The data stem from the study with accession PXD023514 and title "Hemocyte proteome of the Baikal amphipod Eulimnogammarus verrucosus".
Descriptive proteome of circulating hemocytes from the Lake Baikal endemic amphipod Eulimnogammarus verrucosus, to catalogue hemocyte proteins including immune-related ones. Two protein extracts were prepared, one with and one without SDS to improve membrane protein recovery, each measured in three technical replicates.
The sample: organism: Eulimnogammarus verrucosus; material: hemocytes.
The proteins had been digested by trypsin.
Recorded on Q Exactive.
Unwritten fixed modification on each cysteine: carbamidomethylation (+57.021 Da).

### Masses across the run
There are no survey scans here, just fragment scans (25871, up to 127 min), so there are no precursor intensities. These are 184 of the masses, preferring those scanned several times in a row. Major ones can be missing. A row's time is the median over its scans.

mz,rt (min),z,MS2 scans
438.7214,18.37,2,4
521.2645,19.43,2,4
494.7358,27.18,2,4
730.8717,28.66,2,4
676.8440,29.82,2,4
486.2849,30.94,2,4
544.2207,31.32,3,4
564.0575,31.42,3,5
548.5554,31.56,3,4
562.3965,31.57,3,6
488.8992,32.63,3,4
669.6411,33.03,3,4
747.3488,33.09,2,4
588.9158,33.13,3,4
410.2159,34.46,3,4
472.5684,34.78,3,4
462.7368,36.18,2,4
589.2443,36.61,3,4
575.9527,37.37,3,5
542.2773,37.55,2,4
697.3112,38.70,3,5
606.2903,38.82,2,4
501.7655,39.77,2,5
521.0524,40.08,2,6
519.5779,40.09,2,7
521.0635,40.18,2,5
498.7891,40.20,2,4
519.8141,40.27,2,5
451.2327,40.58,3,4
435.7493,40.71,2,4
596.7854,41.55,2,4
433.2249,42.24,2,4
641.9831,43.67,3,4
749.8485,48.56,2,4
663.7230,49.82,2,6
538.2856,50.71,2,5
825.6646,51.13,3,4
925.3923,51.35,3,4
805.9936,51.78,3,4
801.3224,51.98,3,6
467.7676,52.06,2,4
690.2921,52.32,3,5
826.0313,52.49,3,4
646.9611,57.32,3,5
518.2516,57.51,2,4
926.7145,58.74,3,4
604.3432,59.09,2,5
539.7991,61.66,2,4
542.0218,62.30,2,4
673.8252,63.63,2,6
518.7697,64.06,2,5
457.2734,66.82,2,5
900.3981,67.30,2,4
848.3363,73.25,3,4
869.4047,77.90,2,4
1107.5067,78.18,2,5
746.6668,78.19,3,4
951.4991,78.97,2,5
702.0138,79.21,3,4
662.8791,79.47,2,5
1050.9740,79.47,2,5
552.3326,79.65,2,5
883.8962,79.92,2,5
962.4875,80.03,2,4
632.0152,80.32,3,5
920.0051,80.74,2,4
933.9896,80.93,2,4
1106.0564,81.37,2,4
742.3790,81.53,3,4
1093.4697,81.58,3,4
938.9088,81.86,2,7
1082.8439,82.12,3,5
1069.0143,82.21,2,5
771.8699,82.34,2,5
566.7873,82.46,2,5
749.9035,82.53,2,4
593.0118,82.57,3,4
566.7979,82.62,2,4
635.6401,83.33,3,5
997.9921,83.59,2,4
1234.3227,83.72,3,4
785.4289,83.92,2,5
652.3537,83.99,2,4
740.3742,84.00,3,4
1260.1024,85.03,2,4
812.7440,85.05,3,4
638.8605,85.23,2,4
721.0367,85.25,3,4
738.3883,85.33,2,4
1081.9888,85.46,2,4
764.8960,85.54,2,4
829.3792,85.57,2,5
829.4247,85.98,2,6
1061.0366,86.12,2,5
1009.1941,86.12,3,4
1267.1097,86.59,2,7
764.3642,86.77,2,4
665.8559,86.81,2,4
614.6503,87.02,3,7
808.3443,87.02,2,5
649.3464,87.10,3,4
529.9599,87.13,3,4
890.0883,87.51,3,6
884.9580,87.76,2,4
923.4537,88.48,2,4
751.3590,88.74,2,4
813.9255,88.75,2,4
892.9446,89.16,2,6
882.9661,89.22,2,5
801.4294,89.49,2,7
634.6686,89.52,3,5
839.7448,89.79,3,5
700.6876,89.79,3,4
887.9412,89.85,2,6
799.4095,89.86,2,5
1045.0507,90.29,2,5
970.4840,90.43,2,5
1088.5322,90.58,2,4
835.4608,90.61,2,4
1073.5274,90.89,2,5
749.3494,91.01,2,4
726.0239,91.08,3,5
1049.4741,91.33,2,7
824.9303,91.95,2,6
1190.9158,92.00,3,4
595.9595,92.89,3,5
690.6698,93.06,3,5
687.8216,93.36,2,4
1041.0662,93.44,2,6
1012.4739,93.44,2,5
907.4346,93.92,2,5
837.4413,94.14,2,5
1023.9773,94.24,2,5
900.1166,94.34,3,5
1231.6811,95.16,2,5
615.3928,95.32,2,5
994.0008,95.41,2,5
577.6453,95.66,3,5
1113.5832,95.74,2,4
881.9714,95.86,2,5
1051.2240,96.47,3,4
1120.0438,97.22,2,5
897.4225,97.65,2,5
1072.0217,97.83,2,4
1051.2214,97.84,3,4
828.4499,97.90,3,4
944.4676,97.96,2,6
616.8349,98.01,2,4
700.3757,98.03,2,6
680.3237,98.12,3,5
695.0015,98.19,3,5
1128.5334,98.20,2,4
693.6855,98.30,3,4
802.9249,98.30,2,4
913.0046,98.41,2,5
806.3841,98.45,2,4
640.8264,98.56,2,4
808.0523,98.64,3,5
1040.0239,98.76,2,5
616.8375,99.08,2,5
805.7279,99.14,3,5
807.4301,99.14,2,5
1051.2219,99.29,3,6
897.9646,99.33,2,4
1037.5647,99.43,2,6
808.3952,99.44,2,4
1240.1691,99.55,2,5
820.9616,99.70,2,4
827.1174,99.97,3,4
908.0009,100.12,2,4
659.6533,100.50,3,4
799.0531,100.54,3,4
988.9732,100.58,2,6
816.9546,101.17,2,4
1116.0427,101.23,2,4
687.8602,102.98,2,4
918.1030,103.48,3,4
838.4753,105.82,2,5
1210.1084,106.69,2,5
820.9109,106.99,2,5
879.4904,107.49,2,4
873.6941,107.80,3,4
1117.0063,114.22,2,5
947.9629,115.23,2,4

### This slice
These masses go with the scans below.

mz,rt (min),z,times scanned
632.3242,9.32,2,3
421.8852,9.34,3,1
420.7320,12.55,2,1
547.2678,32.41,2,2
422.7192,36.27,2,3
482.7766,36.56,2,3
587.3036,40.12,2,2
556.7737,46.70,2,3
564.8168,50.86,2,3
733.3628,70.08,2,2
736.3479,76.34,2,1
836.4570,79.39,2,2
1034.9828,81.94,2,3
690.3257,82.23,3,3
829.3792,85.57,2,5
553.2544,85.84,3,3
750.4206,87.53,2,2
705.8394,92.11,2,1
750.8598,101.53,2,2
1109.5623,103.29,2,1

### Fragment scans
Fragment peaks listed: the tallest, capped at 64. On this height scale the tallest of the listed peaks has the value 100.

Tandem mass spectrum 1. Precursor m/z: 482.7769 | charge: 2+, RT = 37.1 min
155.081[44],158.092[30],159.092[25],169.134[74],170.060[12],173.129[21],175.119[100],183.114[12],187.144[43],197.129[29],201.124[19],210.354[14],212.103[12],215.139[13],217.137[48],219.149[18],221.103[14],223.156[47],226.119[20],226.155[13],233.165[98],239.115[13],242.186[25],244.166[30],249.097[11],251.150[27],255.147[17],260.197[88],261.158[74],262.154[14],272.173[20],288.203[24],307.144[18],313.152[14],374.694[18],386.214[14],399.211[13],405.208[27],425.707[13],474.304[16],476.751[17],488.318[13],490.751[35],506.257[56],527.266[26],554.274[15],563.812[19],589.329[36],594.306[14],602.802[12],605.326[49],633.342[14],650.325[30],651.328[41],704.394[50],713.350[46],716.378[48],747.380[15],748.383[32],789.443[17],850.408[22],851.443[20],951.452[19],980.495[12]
Explained peaks: 405.208 y4, 506.257 y5 +T, 605.326 y6 +V, 261.158 b2 +IF, 704.394 b7, 233.165 a2
Sequence: IFVVTGSNK (confidence 98%)

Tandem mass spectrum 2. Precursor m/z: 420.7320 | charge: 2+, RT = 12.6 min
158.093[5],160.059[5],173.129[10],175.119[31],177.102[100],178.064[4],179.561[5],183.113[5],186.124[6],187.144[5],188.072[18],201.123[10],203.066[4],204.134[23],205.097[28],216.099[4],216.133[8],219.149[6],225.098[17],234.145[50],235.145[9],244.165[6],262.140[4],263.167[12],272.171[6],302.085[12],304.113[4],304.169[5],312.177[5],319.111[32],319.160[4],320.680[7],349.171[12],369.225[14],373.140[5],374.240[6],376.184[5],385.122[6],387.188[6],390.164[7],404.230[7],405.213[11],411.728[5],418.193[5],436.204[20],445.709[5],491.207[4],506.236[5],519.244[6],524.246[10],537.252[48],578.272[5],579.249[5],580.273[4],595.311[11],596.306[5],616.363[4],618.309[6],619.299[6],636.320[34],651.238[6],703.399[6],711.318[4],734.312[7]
Explained peaks: 204.134 y2 +GK, 374.240 y4 +GI, 616.363 y6 +LE, 703.399 y7 +S, 225.098 b2 +HS, 524.246 b5 +LEG, 186.124 y2-H2O, 506.236 b5-H2O, 411.728 p-H2O++
Sequence: HSLEGIGK (confidence 90%)

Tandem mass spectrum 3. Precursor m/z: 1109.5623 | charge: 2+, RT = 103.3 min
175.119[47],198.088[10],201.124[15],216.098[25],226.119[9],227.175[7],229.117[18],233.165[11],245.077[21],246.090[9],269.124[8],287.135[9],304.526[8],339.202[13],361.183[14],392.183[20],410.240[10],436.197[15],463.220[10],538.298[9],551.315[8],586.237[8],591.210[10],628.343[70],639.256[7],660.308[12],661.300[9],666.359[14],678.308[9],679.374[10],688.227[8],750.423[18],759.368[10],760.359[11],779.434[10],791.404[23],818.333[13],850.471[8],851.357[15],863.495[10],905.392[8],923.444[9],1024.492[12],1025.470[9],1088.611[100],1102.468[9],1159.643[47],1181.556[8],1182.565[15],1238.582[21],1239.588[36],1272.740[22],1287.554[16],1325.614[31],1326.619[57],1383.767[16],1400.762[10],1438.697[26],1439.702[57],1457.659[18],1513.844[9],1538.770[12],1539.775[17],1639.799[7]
Explained peaks: 551.315 y4, 679.374 y5 +Q, 750.423 y6 +A, 863.495 y7 +L, 1088.611 y9 +PQ, 1159.643 y10 +A, 1272.740 y11 +L, 1400.762 y12 +Q, 1513.844 y13 +L, 245.077 b2 +DE, 1383.767 y12-NH3, 339.202 int PQL, 410.240 int QLAP, 538.298 int PQLAQ
Sequence: DEENTNLQLAPQLAQQLYK picked at isotope +2 (confidence 35%); alternatively DEEN[Deamidated]TNLQLAPQLAQQLYK picked at isotope +1 (confidence 30%); alternatively DEENTN[Deamidated]LQLAPQLAQQLYK picked at isotope +1 (confidence 30%)
The extra dalton could be deamidation or an isotope peak.

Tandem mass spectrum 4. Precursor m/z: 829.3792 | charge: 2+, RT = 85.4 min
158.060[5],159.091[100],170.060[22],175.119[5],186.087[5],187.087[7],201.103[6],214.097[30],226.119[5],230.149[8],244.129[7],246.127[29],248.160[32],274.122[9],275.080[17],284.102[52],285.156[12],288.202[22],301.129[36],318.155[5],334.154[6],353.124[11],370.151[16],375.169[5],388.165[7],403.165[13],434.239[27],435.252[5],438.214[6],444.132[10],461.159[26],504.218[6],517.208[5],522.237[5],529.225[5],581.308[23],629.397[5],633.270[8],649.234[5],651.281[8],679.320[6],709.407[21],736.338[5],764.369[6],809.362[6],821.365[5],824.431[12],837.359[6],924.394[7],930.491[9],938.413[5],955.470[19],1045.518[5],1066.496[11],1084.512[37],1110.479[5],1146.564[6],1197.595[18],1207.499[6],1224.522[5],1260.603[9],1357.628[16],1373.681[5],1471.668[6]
Explained peaks: 248.160 y2 +TK, 434.239 y3 +W, 581.308 y4 +F, 709.407 y5 +K, 824.431 y6 +D, 955.470 y7 +M, 1084.512 y8 +E, 1197.595 y9 +I, 1357.628 y10 +C, 679.320 y10++, 1471.668 y11 +N, 736.338 y11++, 301.129 b2 +WN, 461.159 b3 +C, 1224.522 b9, 230.149 y2-H2O, 1066.496 y8-H2O, 284.102 b2-NH3, 444.132 b3-NH3, 1207.499 b9-NH3, 244.129 int DK, 246.127 int CI-CO, 274.122 int CI, 275.080 int NC, 334.154 int FW, 375.169 int MDK, 388.165 int NCI, 403.165 int CIE, 517.208 int NCIE, 522.237 int MDKF, 159.091 immonium W
Sequence: WNCIEMDKFWTK (confidence 99%)

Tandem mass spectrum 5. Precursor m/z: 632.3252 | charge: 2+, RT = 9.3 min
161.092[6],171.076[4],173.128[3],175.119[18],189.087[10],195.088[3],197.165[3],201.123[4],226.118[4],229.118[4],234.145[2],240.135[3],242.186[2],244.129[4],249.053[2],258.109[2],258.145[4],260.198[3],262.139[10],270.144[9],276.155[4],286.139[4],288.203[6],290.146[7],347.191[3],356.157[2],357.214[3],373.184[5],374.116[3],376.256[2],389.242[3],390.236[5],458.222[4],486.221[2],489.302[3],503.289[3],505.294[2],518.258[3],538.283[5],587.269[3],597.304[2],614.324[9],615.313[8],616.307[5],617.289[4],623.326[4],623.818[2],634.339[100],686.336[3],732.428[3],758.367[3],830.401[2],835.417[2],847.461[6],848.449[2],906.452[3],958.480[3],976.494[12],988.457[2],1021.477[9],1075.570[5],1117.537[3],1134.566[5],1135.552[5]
Explained peaks: 262.139 y2 +DK, 390.236 y3 +K, 489.302 y4 +V, 732.428 y6 +DK, 847.461 y7 +D, 976.494 y8 +E, 1075.570 y9 +V, 538.283 y9++, 189.087 b2 +ST, 1117.537 b10, 244.129 y2-H2O, 958.480 y8-H2O, 171.076 b2-H2O, 270.144 b3-H2O, 161.092 a2, 623.326 p-H2O++, 623.818 p-NH3++, 458.222 int DDKV
Sequence: STVEDDKVKDK (confidence 99%)

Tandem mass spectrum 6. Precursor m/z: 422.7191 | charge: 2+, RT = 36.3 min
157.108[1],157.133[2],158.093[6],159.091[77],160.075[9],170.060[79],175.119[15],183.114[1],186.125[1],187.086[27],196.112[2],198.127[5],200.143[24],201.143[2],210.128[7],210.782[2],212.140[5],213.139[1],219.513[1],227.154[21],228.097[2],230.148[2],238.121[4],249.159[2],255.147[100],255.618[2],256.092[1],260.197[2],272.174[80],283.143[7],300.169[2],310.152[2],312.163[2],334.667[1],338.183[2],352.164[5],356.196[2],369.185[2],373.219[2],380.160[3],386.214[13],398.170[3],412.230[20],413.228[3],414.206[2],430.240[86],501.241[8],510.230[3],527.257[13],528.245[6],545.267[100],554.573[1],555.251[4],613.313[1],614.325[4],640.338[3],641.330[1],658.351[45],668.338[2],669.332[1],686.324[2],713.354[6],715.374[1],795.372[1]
Explained peaks: 175.119 y1 +R, 272.174 y2 +P, 545.267 y5 +SGE, 658.351 y6 +L, 300.169 b2 +WL, 157.108 y1-H2O, 158.093 y1-NH3, 255.147 y2-NH3, 527.257 y5-H2O, 528.245 y5-NH3, 640.338 y6-H2O, 641.330 y6-NH3, 555.251 b5-H2O, 414.206 p-NH3++, 159.091 immonium W
Sequence: WLSGEPR (confidence 55%)

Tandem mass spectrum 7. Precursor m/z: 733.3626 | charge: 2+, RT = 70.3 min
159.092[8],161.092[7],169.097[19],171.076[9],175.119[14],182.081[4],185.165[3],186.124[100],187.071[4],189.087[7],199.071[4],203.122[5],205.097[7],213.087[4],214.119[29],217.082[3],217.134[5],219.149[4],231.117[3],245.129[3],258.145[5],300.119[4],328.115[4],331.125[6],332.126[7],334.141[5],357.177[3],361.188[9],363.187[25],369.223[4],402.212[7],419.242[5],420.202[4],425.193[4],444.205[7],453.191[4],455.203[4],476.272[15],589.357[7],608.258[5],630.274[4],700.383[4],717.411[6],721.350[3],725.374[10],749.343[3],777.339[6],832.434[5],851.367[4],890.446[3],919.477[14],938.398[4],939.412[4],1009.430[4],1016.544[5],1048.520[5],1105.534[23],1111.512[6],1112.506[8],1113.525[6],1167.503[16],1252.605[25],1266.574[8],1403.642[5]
Explained peaks: 363.187 y3 +SEK, 476.272 y4 +I, 589.357 y5 +L, 717.411 y6 +Q, 832.434 y7 +D, 919.477 y8 +S, 1048.520 y9 +E, 1105.534 y10 +G, 1252.605 y11 +F, 214.119 b2 +NV, 361.188 b3 +F, 258.145 y2-H2O, 700.383 y6-NH3, 186.124 a2, 187.071 int GE, 189.087 int ES-CO, 199.071 int ES-H2O, 205.097 int FG, 217.082 int ES, 331.125 int SDQ, 334.141 int FGE, 357.177 int DQL
Sequence: NVFGESDQLISEK (confidence 99%)

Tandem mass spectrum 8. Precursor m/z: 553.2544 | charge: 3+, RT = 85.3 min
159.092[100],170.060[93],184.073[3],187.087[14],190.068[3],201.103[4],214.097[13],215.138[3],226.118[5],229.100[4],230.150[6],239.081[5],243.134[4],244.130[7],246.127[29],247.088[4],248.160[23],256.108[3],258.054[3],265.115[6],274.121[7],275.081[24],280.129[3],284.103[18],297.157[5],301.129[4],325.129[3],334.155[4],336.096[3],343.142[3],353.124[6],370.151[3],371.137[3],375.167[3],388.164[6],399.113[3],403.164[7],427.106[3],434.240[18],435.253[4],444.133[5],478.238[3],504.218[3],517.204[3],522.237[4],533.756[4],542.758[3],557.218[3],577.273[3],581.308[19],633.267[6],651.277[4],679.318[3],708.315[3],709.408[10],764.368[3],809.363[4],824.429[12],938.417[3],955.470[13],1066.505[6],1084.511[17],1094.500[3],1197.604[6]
Same neutral mass as scan 4, in a different charge state and at about the same time. Recurring here: scan 4's y3, y4, y5, y6, y7, y8, y9 and y10++.
Explained peaks: 248.160 y2 +TK, 434.240 y3 +W, 581.308 y4 +F, 709.408 y5 +K, 824.429 y6 +D, 955.470 y7 +M, 478.238 y7++, 1084.511 y8 +E, 542.758 y8++, 1197.604 y9 +I, 679.318 y10++ +C, 301.129 b2 +WN, 230.150 y2-H2O, 1066.505 y8-H2O, 533.756 y8-H2O++, 284.103 b2-NH3, 444.133 b3-NH3, 557.218 b4-NH3, 215.138 int IE-CO, 243.134 int IE, 244.130 int DK, 246.127 int CI-CO, 247.088 int NC-CO, 274.121 int CI, 275.081 int NC, 334.155 int FW, 375.167 int MDK, 388.164 int NCI, 403.164 int CIE, 517.204 int NCIE, 522.237 int MDKF, 577.273 int DKFW, 159.092 immonium W
Sequence: WNCIEMDKFWTK (confidence 99%)

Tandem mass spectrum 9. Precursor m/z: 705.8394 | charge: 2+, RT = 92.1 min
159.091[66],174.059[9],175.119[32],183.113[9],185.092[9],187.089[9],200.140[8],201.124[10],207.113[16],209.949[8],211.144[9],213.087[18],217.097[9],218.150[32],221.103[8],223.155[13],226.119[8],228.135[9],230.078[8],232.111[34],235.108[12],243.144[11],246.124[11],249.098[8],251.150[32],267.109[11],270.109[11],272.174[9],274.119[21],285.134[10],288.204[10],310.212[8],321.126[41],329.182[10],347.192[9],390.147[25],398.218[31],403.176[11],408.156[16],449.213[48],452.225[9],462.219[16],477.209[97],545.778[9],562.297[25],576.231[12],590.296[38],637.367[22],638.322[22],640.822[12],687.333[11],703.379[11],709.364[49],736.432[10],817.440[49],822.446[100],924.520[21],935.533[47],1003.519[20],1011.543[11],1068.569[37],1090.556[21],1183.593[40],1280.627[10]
Explained peaks: 218.150 y2 +AK, 347.192 y3 +E, 462.219 y4 +D, 817.440 y7 +INK, 1003.519 y8 +W, 1090.556 y9 +S, 545.778 y9++, 174.059 b1 +[Acetyl]-M, 321.126 b2 +F, 408.156 b3 +S, 200.140 y2-H2O, 201.124 y2-NH3, 329.182 y3-H2O, 687.333 y6-NH3, 390.147 b3-H2O, 576.231 b4-H2O, 159.091 immonium W
Sequence: [Acetyl]-MFSWINKDEAK (confidence 99%)

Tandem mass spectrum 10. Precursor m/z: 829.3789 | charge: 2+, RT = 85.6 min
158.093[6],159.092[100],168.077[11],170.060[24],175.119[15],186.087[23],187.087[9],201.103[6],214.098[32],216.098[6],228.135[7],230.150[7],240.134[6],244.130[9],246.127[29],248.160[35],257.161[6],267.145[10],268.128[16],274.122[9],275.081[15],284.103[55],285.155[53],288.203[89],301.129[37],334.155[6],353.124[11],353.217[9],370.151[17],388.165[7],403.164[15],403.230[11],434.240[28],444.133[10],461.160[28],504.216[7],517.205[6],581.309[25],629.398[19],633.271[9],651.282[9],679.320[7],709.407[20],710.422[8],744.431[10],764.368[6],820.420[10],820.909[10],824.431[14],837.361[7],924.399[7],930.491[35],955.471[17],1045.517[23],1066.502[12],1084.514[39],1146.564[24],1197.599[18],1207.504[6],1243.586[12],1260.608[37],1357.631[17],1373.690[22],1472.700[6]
The same precursor as scan 4 and at about the same time. The peaks in common include scan 4's y4, y5, y6, y7, y8, y9, y10 and y10++.
Explained peaks: 248.160 y2 +TK, 434.240 y3 +W, 581.309 y4 +F, 709.407 y5 +K, 824.431 y6 +D, 955.471 y7 +M, 1084.514 y8 +E, 1197.599 y9 +I, 1357.631 y10 +C, 679.320 y10++, 301.129 b2 +WN, 461.160 b3 +C, 230.150 y2-H2O, 1066.502 y8-H2O, 284.103 b2-NH3, 444.133 b3-NH3, 388.165 int NCI, 403.164 int CIE, 504.216 int EMDK, 517.205 int NCIE, 159.092 immonium W
Sequence: WNCIEMDKFWTK (confidence 99%)

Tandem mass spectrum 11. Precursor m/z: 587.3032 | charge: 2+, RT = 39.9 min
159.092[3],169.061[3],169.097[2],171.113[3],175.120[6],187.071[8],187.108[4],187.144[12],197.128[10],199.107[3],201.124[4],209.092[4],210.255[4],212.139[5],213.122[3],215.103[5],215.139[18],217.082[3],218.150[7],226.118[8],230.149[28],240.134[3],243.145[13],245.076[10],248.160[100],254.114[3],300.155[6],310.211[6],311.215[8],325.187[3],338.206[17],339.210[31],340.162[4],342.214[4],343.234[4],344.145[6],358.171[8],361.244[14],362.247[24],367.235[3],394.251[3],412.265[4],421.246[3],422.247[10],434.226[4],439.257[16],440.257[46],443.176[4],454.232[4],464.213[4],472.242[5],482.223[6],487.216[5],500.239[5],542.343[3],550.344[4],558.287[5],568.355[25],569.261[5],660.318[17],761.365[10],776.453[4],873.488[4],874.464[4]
Explained peaks: 218.150 y2 +AK, 434.226 y4 +TD, 660.318 y6 +PE, 761.365 y7 +T, 874.464 y8 +I, 187.071 b2 +EG, 300.155 b3 +L, 201.124 y2-NH3, 169.061 b2-H2O
Sequence: EGLITPETDAK (confidence 90%)

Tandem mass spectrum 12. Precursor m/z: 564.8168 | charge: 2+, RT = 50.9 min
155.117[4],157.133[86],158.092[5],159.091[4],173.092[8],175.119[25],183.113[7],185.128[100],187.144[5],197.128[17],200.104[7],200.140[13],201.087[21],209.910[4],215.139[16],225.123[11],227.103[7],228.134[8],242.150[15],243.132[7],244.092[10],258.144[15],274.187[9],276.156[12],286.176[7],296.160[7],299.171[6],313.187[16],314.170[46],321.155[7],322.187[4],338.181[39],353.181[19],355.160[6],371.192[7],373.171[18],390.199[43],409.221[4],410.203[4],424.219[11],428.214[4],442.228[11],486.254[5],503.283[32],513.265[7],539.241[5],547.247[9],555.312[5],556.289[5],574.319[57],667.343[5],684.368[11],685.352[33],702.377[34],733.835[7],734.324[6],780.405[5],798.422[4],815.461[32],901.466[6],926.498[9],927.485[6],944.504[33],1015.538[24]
Explained peaks: 276.156 y2 +EK, 390.199 y3 +N, 503.283 y4 +L, 574.319 y5 +A, 702.377 y6 +Q, 815.461 y7 +L, 944.504 y8 +E, 1015.538 y9 +A, 185.128 b2 +LA, 314.170 b3 +E, 555.312 b5 +LQ, 258.144 y2-H2O, 373.171 y3-NH3, 486.254 y4-NH3, 684.368 y6-H2O, 685.352 y6-NH3, 926.498 y8-H2O, 927.485 y8-NH3, 296.160 b3-H2O, 157.133 a2, 286.176 a3, 173.092 int AE-CO, 200.104 int QA, 200.140 int LN-CO, 201.087 int AE, 215.139 int EL-CO, 225.123 int EL-H2O, 228.134 int LN, 242.150 int LQ, 243.132 int EL, 244.092 int NE, 299.171 int ALN, 313.187 int LQA, 353.181 int ELQ-H2O, 371.192 int ELQ, 428.214 int ALNE, 442.228 int AELQ
Sequence: LAELQALNEK (confidence 99%)

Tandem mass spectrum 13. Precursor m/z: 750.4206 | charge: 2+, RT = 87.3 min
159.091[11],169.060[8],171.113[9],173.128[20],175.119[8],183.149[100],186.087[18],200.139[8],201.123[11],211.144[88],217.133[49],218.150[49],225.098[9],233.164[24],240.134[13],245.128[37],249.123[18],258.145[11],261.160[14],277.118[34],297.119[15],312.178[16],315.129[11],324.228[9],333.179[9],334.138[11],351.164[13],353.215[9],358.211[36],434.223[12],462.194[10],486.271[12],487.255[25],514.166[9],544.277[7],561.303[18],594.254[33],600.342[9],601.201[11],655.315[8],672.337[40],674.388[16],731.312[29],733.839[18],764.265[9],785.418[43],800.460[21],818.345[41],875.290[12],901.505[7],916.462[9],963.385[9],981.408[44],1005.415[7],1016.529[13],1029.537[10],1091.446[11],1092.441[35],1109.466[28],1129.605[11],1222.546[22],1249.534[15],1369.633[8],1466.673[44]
Explained peaks: 333.179 y3 +GEK, 800.460 y8, 901.505 y9 +T, 1016.529 y10 +D, 1129.605 y11 +I, 171.113 b2 +GI, 258.145 b3 +S, 240.134 b3-H2O, 353.215 b4-H2O
Sequence: GISIIDTPGILSGEK (confidence 85%)

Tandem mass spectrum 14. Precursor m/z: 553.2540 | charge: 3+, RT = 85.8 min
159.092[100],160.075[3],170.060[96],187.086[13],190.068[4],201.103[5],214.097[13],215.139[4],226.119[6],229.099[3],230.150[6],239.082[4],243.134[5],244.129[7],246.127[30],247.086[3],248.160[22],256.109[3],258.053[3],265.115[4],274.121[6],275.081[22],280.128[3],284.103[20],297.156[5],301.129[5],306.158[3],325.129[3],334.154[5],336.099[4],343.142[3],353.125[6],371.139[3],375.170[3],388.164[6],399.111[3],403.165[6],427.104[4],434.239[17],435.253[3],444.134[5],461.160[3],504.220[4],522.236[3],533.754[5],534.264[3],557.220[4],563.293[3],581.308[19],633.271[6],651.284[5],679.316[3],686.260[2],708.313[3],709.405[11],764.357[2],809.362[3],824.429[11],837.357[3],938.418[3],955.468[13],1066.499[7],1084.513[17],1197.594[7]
Same precursor as scan 8. The peaks in common include scan 8's y3, y4, y5, y6, y7, y8, y9 and y10++.
Explained peaks: 248.160 y2 +TK, 434.239 y3 +W, 581.308 y4 +F, 709.405 y5 +K, 824.429 y6 +D, 955.468 y7 +M, 1084.513 y8 +E, 1197.594 y9 +I, 679.316 y10++ +C, 301.129 b2 +WN, 461.160 b3 +C, 230.150 y2-H2O, 563.293 y4-H2O, 1066.499 y8-H2O, 533.754 y8-H2O++, 284.103 b2-NH3, 444.134 b3-NH3, 557.220 b4-NH3, 686.260 b5-NH3, 215.139 int IE-CO, 243.134 int IE, 244.129 int DK, 246.127 int CI-CO, 247.086 int NC-CO, 274.121 int CI, 275.081 int NC, 306.158 int FW-CO, 334.154 int FW, 375.170 int MDK, 388.164 int NCI, 403.165 int CIE, 522.236 int MDKF, 159.092 immonium W
Sequence: WNCIEMDKFWTK (confidence 99%)

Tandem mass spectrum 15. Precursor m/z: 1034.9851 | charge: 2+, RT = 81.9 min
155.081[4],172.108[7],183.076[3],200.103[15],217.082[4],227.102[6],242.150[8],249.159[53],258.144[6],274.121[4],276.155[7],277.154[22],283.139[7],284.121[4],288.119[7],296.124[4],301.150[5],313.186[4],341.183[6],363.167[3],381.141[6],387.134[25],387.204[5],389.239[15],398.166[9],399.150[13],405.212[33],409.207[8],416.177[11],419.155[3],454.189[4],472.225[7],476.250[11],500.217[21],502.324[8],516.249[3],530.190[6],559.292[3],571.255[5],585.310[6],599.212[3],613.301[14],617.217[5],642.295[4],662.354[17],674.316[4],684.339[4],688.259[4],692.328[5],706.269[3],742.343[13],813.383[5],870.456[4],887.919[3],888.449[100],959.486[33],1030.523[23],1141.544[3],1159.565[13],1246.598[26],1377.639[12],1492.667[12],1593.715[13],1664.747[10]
Explained peaks: 276.155 y2 +EK, 389.239 y3 +L, 502.324 y4 +I, 662.354 y5 +C, 888.449 y7 +PE, 959.486 y8 +A, 1030.523 y9 +A, 1159.565 y10 +E, 1246.598 y11 +S, 1377.639 y12 +M, 1492.667 y13 +D, 1593.715 y14 +T, 1664.747 y15 +A, 277.154 b2 +YI, 405.212 b3 +Q, 476.250 b4 +A, 692.328 b6 +TD, 258.144 y2-H2O, 387.204 b3-H2O, 559.292 b5-H2O, 674.316 b6-H2O, 249.159 a2, 172.108 int QA-CO, 200.103 int QA, 217.082 int TD, 227.102 int PE, 242.150 int IQ, 274.121 int CI, 283.139 int QAT-H2O, 288.119 int ATD, 301.150 int QAT, 313.186 int IQA, 387.134 int PEC, 416.177 int QATD, 500.217 int PECI, 516.249 int ECIL, 613.301 int PECIL, 742.343 int PECILE
Sequence: YIQATDMSEAAPECILEK (confidence 99%)

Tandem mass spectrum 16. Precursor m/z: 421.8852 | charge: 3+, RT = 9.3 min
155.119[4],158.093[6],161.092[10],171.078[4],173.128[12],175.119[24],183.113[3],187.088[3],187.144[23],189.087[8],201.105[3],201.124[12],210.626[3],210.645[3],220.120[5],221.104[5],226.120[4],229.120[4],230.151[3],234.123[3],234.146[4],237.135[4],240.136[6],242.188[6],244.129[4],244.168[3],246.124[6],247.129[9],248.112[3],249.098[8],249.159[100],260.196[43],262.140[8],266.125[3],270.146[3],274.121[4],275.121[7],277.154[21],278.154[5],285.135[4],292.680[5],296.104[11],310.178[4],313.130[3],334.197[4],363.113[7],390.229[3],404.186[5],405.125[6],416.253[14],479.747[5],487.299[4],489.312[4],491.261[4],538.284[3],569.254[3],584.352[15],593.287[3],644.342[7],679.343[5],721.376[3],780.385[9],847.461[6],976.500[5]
Same neutral mass as scan 5, in a different charge state and at about the same time. The peaks in common include that scan's b2, y2, y3, y4, y7, y8 and y9++.
Explained peaks: 262.140 y2 +DK, 390.229 y3 +K, 489.312 y4 +V, 847.461 y7 +DDK, 976.500 y8 +E, 538.284 y9++ +V, 189.087 b2 +ST, 244.129 y2-H2O, 479.747 y8-H2O++, 171.078 b2-H2O, 270.146 b3-H2O, 161.092 a2
Sequence: STVEDDKVKDK (confidence 90%)

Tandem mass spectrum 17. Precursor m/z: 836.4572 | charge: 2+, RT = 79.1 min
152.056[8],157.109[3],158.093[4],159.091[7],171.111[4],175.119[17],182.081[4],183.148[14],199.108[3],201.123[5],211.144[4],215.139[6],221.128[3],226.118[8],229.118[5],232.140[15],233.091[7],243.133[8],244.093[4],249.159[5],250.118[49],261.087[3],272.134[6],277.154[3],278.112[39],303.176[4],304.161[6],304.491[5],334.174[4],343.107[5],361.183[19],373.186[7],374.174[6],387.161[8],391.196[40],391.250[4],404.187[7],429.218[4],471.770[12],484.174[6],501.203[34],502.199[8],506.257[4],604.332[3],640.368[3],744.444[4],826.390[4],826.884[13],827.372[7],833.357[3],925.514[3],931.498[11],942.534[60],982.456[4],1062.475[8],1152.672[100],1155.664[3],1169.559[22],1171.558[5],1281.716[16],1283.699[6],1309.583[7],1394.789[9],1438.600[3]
Explained peaks: 175.119 y1 +R, 303.176 y2 +Q, 942.534 y8, 471.770 y8++, 1152.672 y10 +PI, 1281.716 y11 +E, 1394.789 y12 +L, 278.112 b2 +NY, 391.196 b3 +L, 157.109 y1-H2O, 158.093 y1-NH3, 925.514 y8-NH3, 261.087 b2-NH3, 373.186 b3-H2O, 374.174 b3-NH3, 250.118 a2, 171.111 int PT-CO, 183.148 int PI-CO, 199.108 int PT, 211.144 int PI, 215.139 int LE-CO, 243.133 int LE, 249.159 int YL-CO, 277.154 int YL, 640.368 int PTTQLV
Sequence: NYLEPIPTTQLVQR (confidence 99%)

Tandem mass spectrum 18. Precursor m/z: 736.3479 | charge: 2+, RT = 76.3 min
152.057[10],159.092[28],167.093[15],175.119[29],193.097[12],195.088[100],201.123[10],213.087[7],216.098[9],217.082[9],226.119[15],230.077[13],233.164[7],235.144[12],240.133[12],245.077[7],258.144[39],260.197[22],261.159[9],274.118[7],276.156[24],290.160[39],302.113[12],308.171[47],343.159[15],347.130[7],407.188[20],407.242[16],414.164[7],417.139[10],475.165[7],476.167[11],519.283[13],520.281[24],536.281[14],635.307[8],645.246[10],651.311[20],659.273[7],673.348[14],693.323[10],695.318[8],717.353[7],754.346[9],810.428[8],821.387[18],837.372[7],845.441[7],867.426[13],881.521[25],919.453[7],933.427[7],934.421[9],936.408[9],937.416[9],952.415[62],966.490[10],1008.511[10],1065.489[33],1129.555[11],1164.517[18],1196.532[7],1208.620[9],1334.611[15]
Explained peaks: 276.156 y2 +EK, 407.188 y3 +M, 520.281 y4 +L, 635.307 y5 +D, 821.387 y6 +W, 936.408 y7 +D, 1164.517 y9 +VE, 1334.611 y11 +GI, 195.088 b2 +HG, 308.171 b3 +I, 407.242 b4 +V, 536.281 b5 +E, 651.311 b6 +D, 952.415 b8 +WD, 1065.489 b9 +L, 1196.532 b10 +M, 258.144 y2-H2O, 290.160 b3-H2O, 934.421 b8-H2O, 167.093 a2, 217.082 int ED-CO, 245.077 int ED, 274.118 int DW-CO, 302.113 int DW, 417.139 int DWD, 159.092 immonium W, 937.416 y7 isotope
Sequence: HGIVEDWDLMEK (confidence 99%)

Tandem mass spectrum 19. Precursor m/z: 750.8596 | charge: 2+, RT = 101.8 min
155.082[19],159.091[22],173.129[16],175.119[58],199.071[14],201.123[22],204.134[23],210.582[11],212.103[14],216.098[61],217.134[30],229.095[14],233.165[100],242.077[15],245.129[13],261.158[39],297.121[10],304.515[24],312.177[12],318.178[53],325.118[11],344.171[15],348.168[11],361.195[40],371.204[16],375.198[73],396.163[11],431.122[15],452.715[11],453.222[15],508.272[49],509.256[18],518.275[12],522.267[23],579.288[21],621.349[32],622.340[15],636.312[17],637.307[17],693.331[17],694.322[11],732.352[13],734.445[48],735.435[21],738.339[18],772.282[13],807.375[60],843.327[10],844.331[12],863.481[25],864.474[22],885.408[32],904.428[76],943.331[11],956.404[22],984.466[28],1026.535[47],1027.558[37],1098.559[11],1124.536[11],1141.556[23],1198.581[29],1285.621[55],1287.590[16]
Explained peaks: 175.119 y1 +R, 361.195 y2 +W, 508.272 y3 +F, 621.349 y4 +L, 734.445 y5 +L, 863.481 y6 +E, 1026.535 y7 +Y, 1141.556 y8 +D, 1198.581 y9 +G, 1285.621 y10 +S, 216.098 b2 +TN, 344.171 y2-NH3, 1124.536 y8-NH3, 199.071 b2-NH3, 159.091 immonium W
Sequence: TNSGDYELLFWR (confidence 99%)

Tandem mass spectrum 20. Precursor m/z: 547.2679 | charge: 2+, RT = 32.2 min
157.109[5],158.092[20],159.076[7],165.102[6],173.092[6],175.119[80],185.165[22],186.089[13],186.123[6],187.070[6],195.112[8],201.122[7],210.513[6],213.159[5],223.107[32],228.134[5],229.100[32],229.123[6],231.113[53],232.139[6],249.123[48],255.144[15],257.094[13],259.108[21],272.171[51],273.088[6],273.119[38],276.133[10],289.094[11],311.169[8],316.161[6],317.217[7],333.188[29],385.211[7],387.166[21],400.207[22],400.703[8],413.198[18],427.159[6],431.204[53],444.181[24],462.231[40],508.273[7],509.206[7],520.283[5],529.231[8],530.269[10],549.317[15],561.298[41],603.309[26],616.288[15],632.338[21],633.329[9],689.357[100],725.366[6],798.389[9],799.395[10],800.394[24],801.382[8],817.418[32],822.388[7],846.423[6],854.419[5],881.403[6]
Explained peaks: 175.119 y1 +R, 333.188 y3 +SA, 462.231 y4 +E, 561.298 y5 +V, 632.338 y6 +A, 689.357 y7 +G, 817.418 y8 +Q, 157.109 y1-H2O, 158.092 y1-NH3, 316.161 y3-NH3, 800.394 y8-NH3, 400.207 y8-H2O++, 400.703 y8-NH3++, 259.108 b2-H2O, 387.166 b3-H2O, 444.181 b4-H2O, 249.123 a2, 159.076 int SA, 186.089 int QG, 228.134 int GAV, 276.133 int FQ
Sequence: EFQGAVESAR (confidence 99%)

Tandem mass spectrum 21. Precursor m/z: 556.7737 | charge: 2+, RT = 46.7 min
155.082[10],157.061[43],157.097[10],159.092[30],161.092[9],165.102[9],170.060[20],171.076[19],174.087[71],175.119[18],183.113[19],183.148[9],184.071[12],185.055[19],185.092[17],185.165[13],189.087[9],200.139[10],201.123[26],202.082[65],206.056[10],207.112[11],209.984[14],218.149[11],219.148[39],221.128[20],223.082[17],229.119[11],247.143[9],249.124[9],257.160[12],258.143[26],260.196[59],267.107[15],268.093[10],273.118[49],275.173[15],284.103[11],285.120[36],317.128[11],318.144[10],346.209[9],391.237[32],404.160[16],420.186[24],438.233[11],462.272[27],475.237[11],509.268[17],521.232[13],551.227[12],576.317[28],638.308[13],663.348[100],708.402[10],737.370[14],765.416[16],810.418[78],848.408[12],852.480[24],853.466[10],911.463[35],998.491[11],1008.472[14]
Explained peaks: 260.196 y2 +LK, 391.237 y3 +M, 462.272 y4 +A, 576.317 y5 +N, 663.348 y6 +S, 810.418 y7 +F, 911.463 y8 +T, 998.491 y9 +S, 202.082 b2 +NS, 184.071 b2-H2O, 185.055 b2-NH3, 285.120 b3-H2O, 174.087 a2, 161.092 int ST-CO, 171.076 int ST-H2O, 189.087 int ST, 221.128 int TF-CO, 249.124 int TF, 273.118 int SNA, 317.128 int NAM, 404.160 int SNAM, 420.186 int FSNA
Sequence: NSTFSNAMLK (confidence 99%)

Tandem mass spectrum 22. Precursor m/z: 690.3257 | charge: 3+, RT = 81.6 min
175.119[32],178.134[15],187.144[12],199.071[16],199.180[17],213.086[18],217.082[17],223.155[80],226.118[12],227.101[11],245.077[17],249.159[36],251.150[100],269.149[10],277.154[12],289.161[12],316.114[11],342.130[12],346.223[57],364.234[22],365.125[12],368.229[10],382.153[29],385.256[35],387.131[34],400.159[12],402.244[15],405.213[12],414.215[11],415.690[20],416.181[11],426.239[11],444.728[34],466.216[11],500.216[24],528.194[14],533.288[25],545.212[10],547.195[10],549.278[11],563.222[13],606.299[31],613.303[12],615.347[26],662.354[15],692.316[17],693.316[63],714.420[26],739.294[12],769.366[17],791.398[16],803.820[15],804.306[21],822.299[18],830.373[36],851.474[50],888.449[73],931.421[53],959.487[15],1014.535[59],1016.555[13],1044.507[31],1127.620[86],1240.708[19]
Same neutral mass as scan 15, at another charge and at about the same time. Recurring here: scan 15's b2, b3, y5, y7 and y8.
Explained peaks: 662.354 y5, 791.398 y6 +E, 888.449 y7 +P, 444.728 y7++, 959.487 y8 +A, 277.154 b2 +YI, 405.213 b3 +Q, 249.159 a2
Sequence: YIQATDMSEAAPECILEK (confidence 90%)

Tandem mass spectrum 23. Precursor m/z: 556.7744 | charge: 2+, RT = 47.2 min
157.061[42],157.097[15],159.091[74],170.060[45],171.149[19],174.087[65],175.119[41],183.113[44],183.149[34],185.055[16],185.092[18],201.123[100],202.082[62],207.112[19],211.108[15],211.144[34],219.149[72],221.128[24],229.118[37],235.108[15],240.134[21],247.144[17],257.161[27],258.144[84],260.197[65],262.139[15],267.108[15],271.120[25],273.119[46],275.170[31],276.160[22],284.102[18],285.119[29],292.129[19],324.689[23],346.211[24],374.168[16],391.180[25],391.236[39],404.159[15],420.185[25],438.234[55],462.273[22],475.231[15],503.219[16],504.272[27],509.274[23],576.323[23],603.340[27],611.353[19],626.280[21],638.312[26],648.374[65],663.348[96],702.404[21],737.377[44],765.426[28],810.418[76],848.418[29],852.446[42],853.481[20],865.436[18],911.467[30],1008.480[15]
Same precursor as scan 21. The peaks in common include scan 21's b2, y2, y3, y4, y5, y6, y7 and y8.
Explained peaks: 260.197 y2 +LK, 391.236 y3 +M, 462.273 y4 +A, 576.323 y5 +N, 663.348 y6 +S, 810.418 y7 +F, 911.467 y8 +T, 202.082 b2 +NS, 185.055 b2-NH3, 285.119 b3-H2O, 174.087 a2, 273.119 int SNA, 404.159 int SNAM, 420.185 int FSNA
Sequence: NSTFSNAMLK (confidence 99%)

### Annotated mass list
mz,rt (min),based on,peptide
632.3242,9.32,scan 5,STVEDDKVKDK
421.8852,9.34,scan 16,STVEDDKVKDK
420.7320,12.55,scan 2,HSLEGIGK
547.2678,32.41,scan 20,EFQGAVESAR
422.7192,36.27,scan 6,WLSGEPR (uncertain)
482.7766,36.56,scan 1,IFVVTGSNK
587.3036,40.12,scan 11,EGLITPETDAK
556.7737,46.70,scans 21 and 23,NSTFSNAMLK
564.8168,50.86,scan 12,LAELQALNEK
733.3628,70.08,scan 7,NVFGESDQLISEK
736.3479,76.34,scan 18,HGIVEDWDLMEK
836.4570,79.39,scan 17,NYLEPIPTTQLVQR
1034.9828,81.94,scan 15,YIQATDMSEAAPECILEK
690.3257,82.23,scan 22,YIQATDMSEAAPECILEK
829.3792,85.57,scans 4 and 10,WNCIEMDKFWTK
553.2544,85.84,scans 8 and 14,WNCIEMDKFWTK
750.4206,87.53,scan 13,GISIIDTPGILSGEK
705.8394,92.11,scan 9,[Acetyl]-MFSWINKDEAK
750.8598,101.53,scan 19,TNSGDYELLFWR
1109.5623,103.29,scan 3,DEENTNLQLAPQLAQQLYK picked at isotope +2 (uncertain)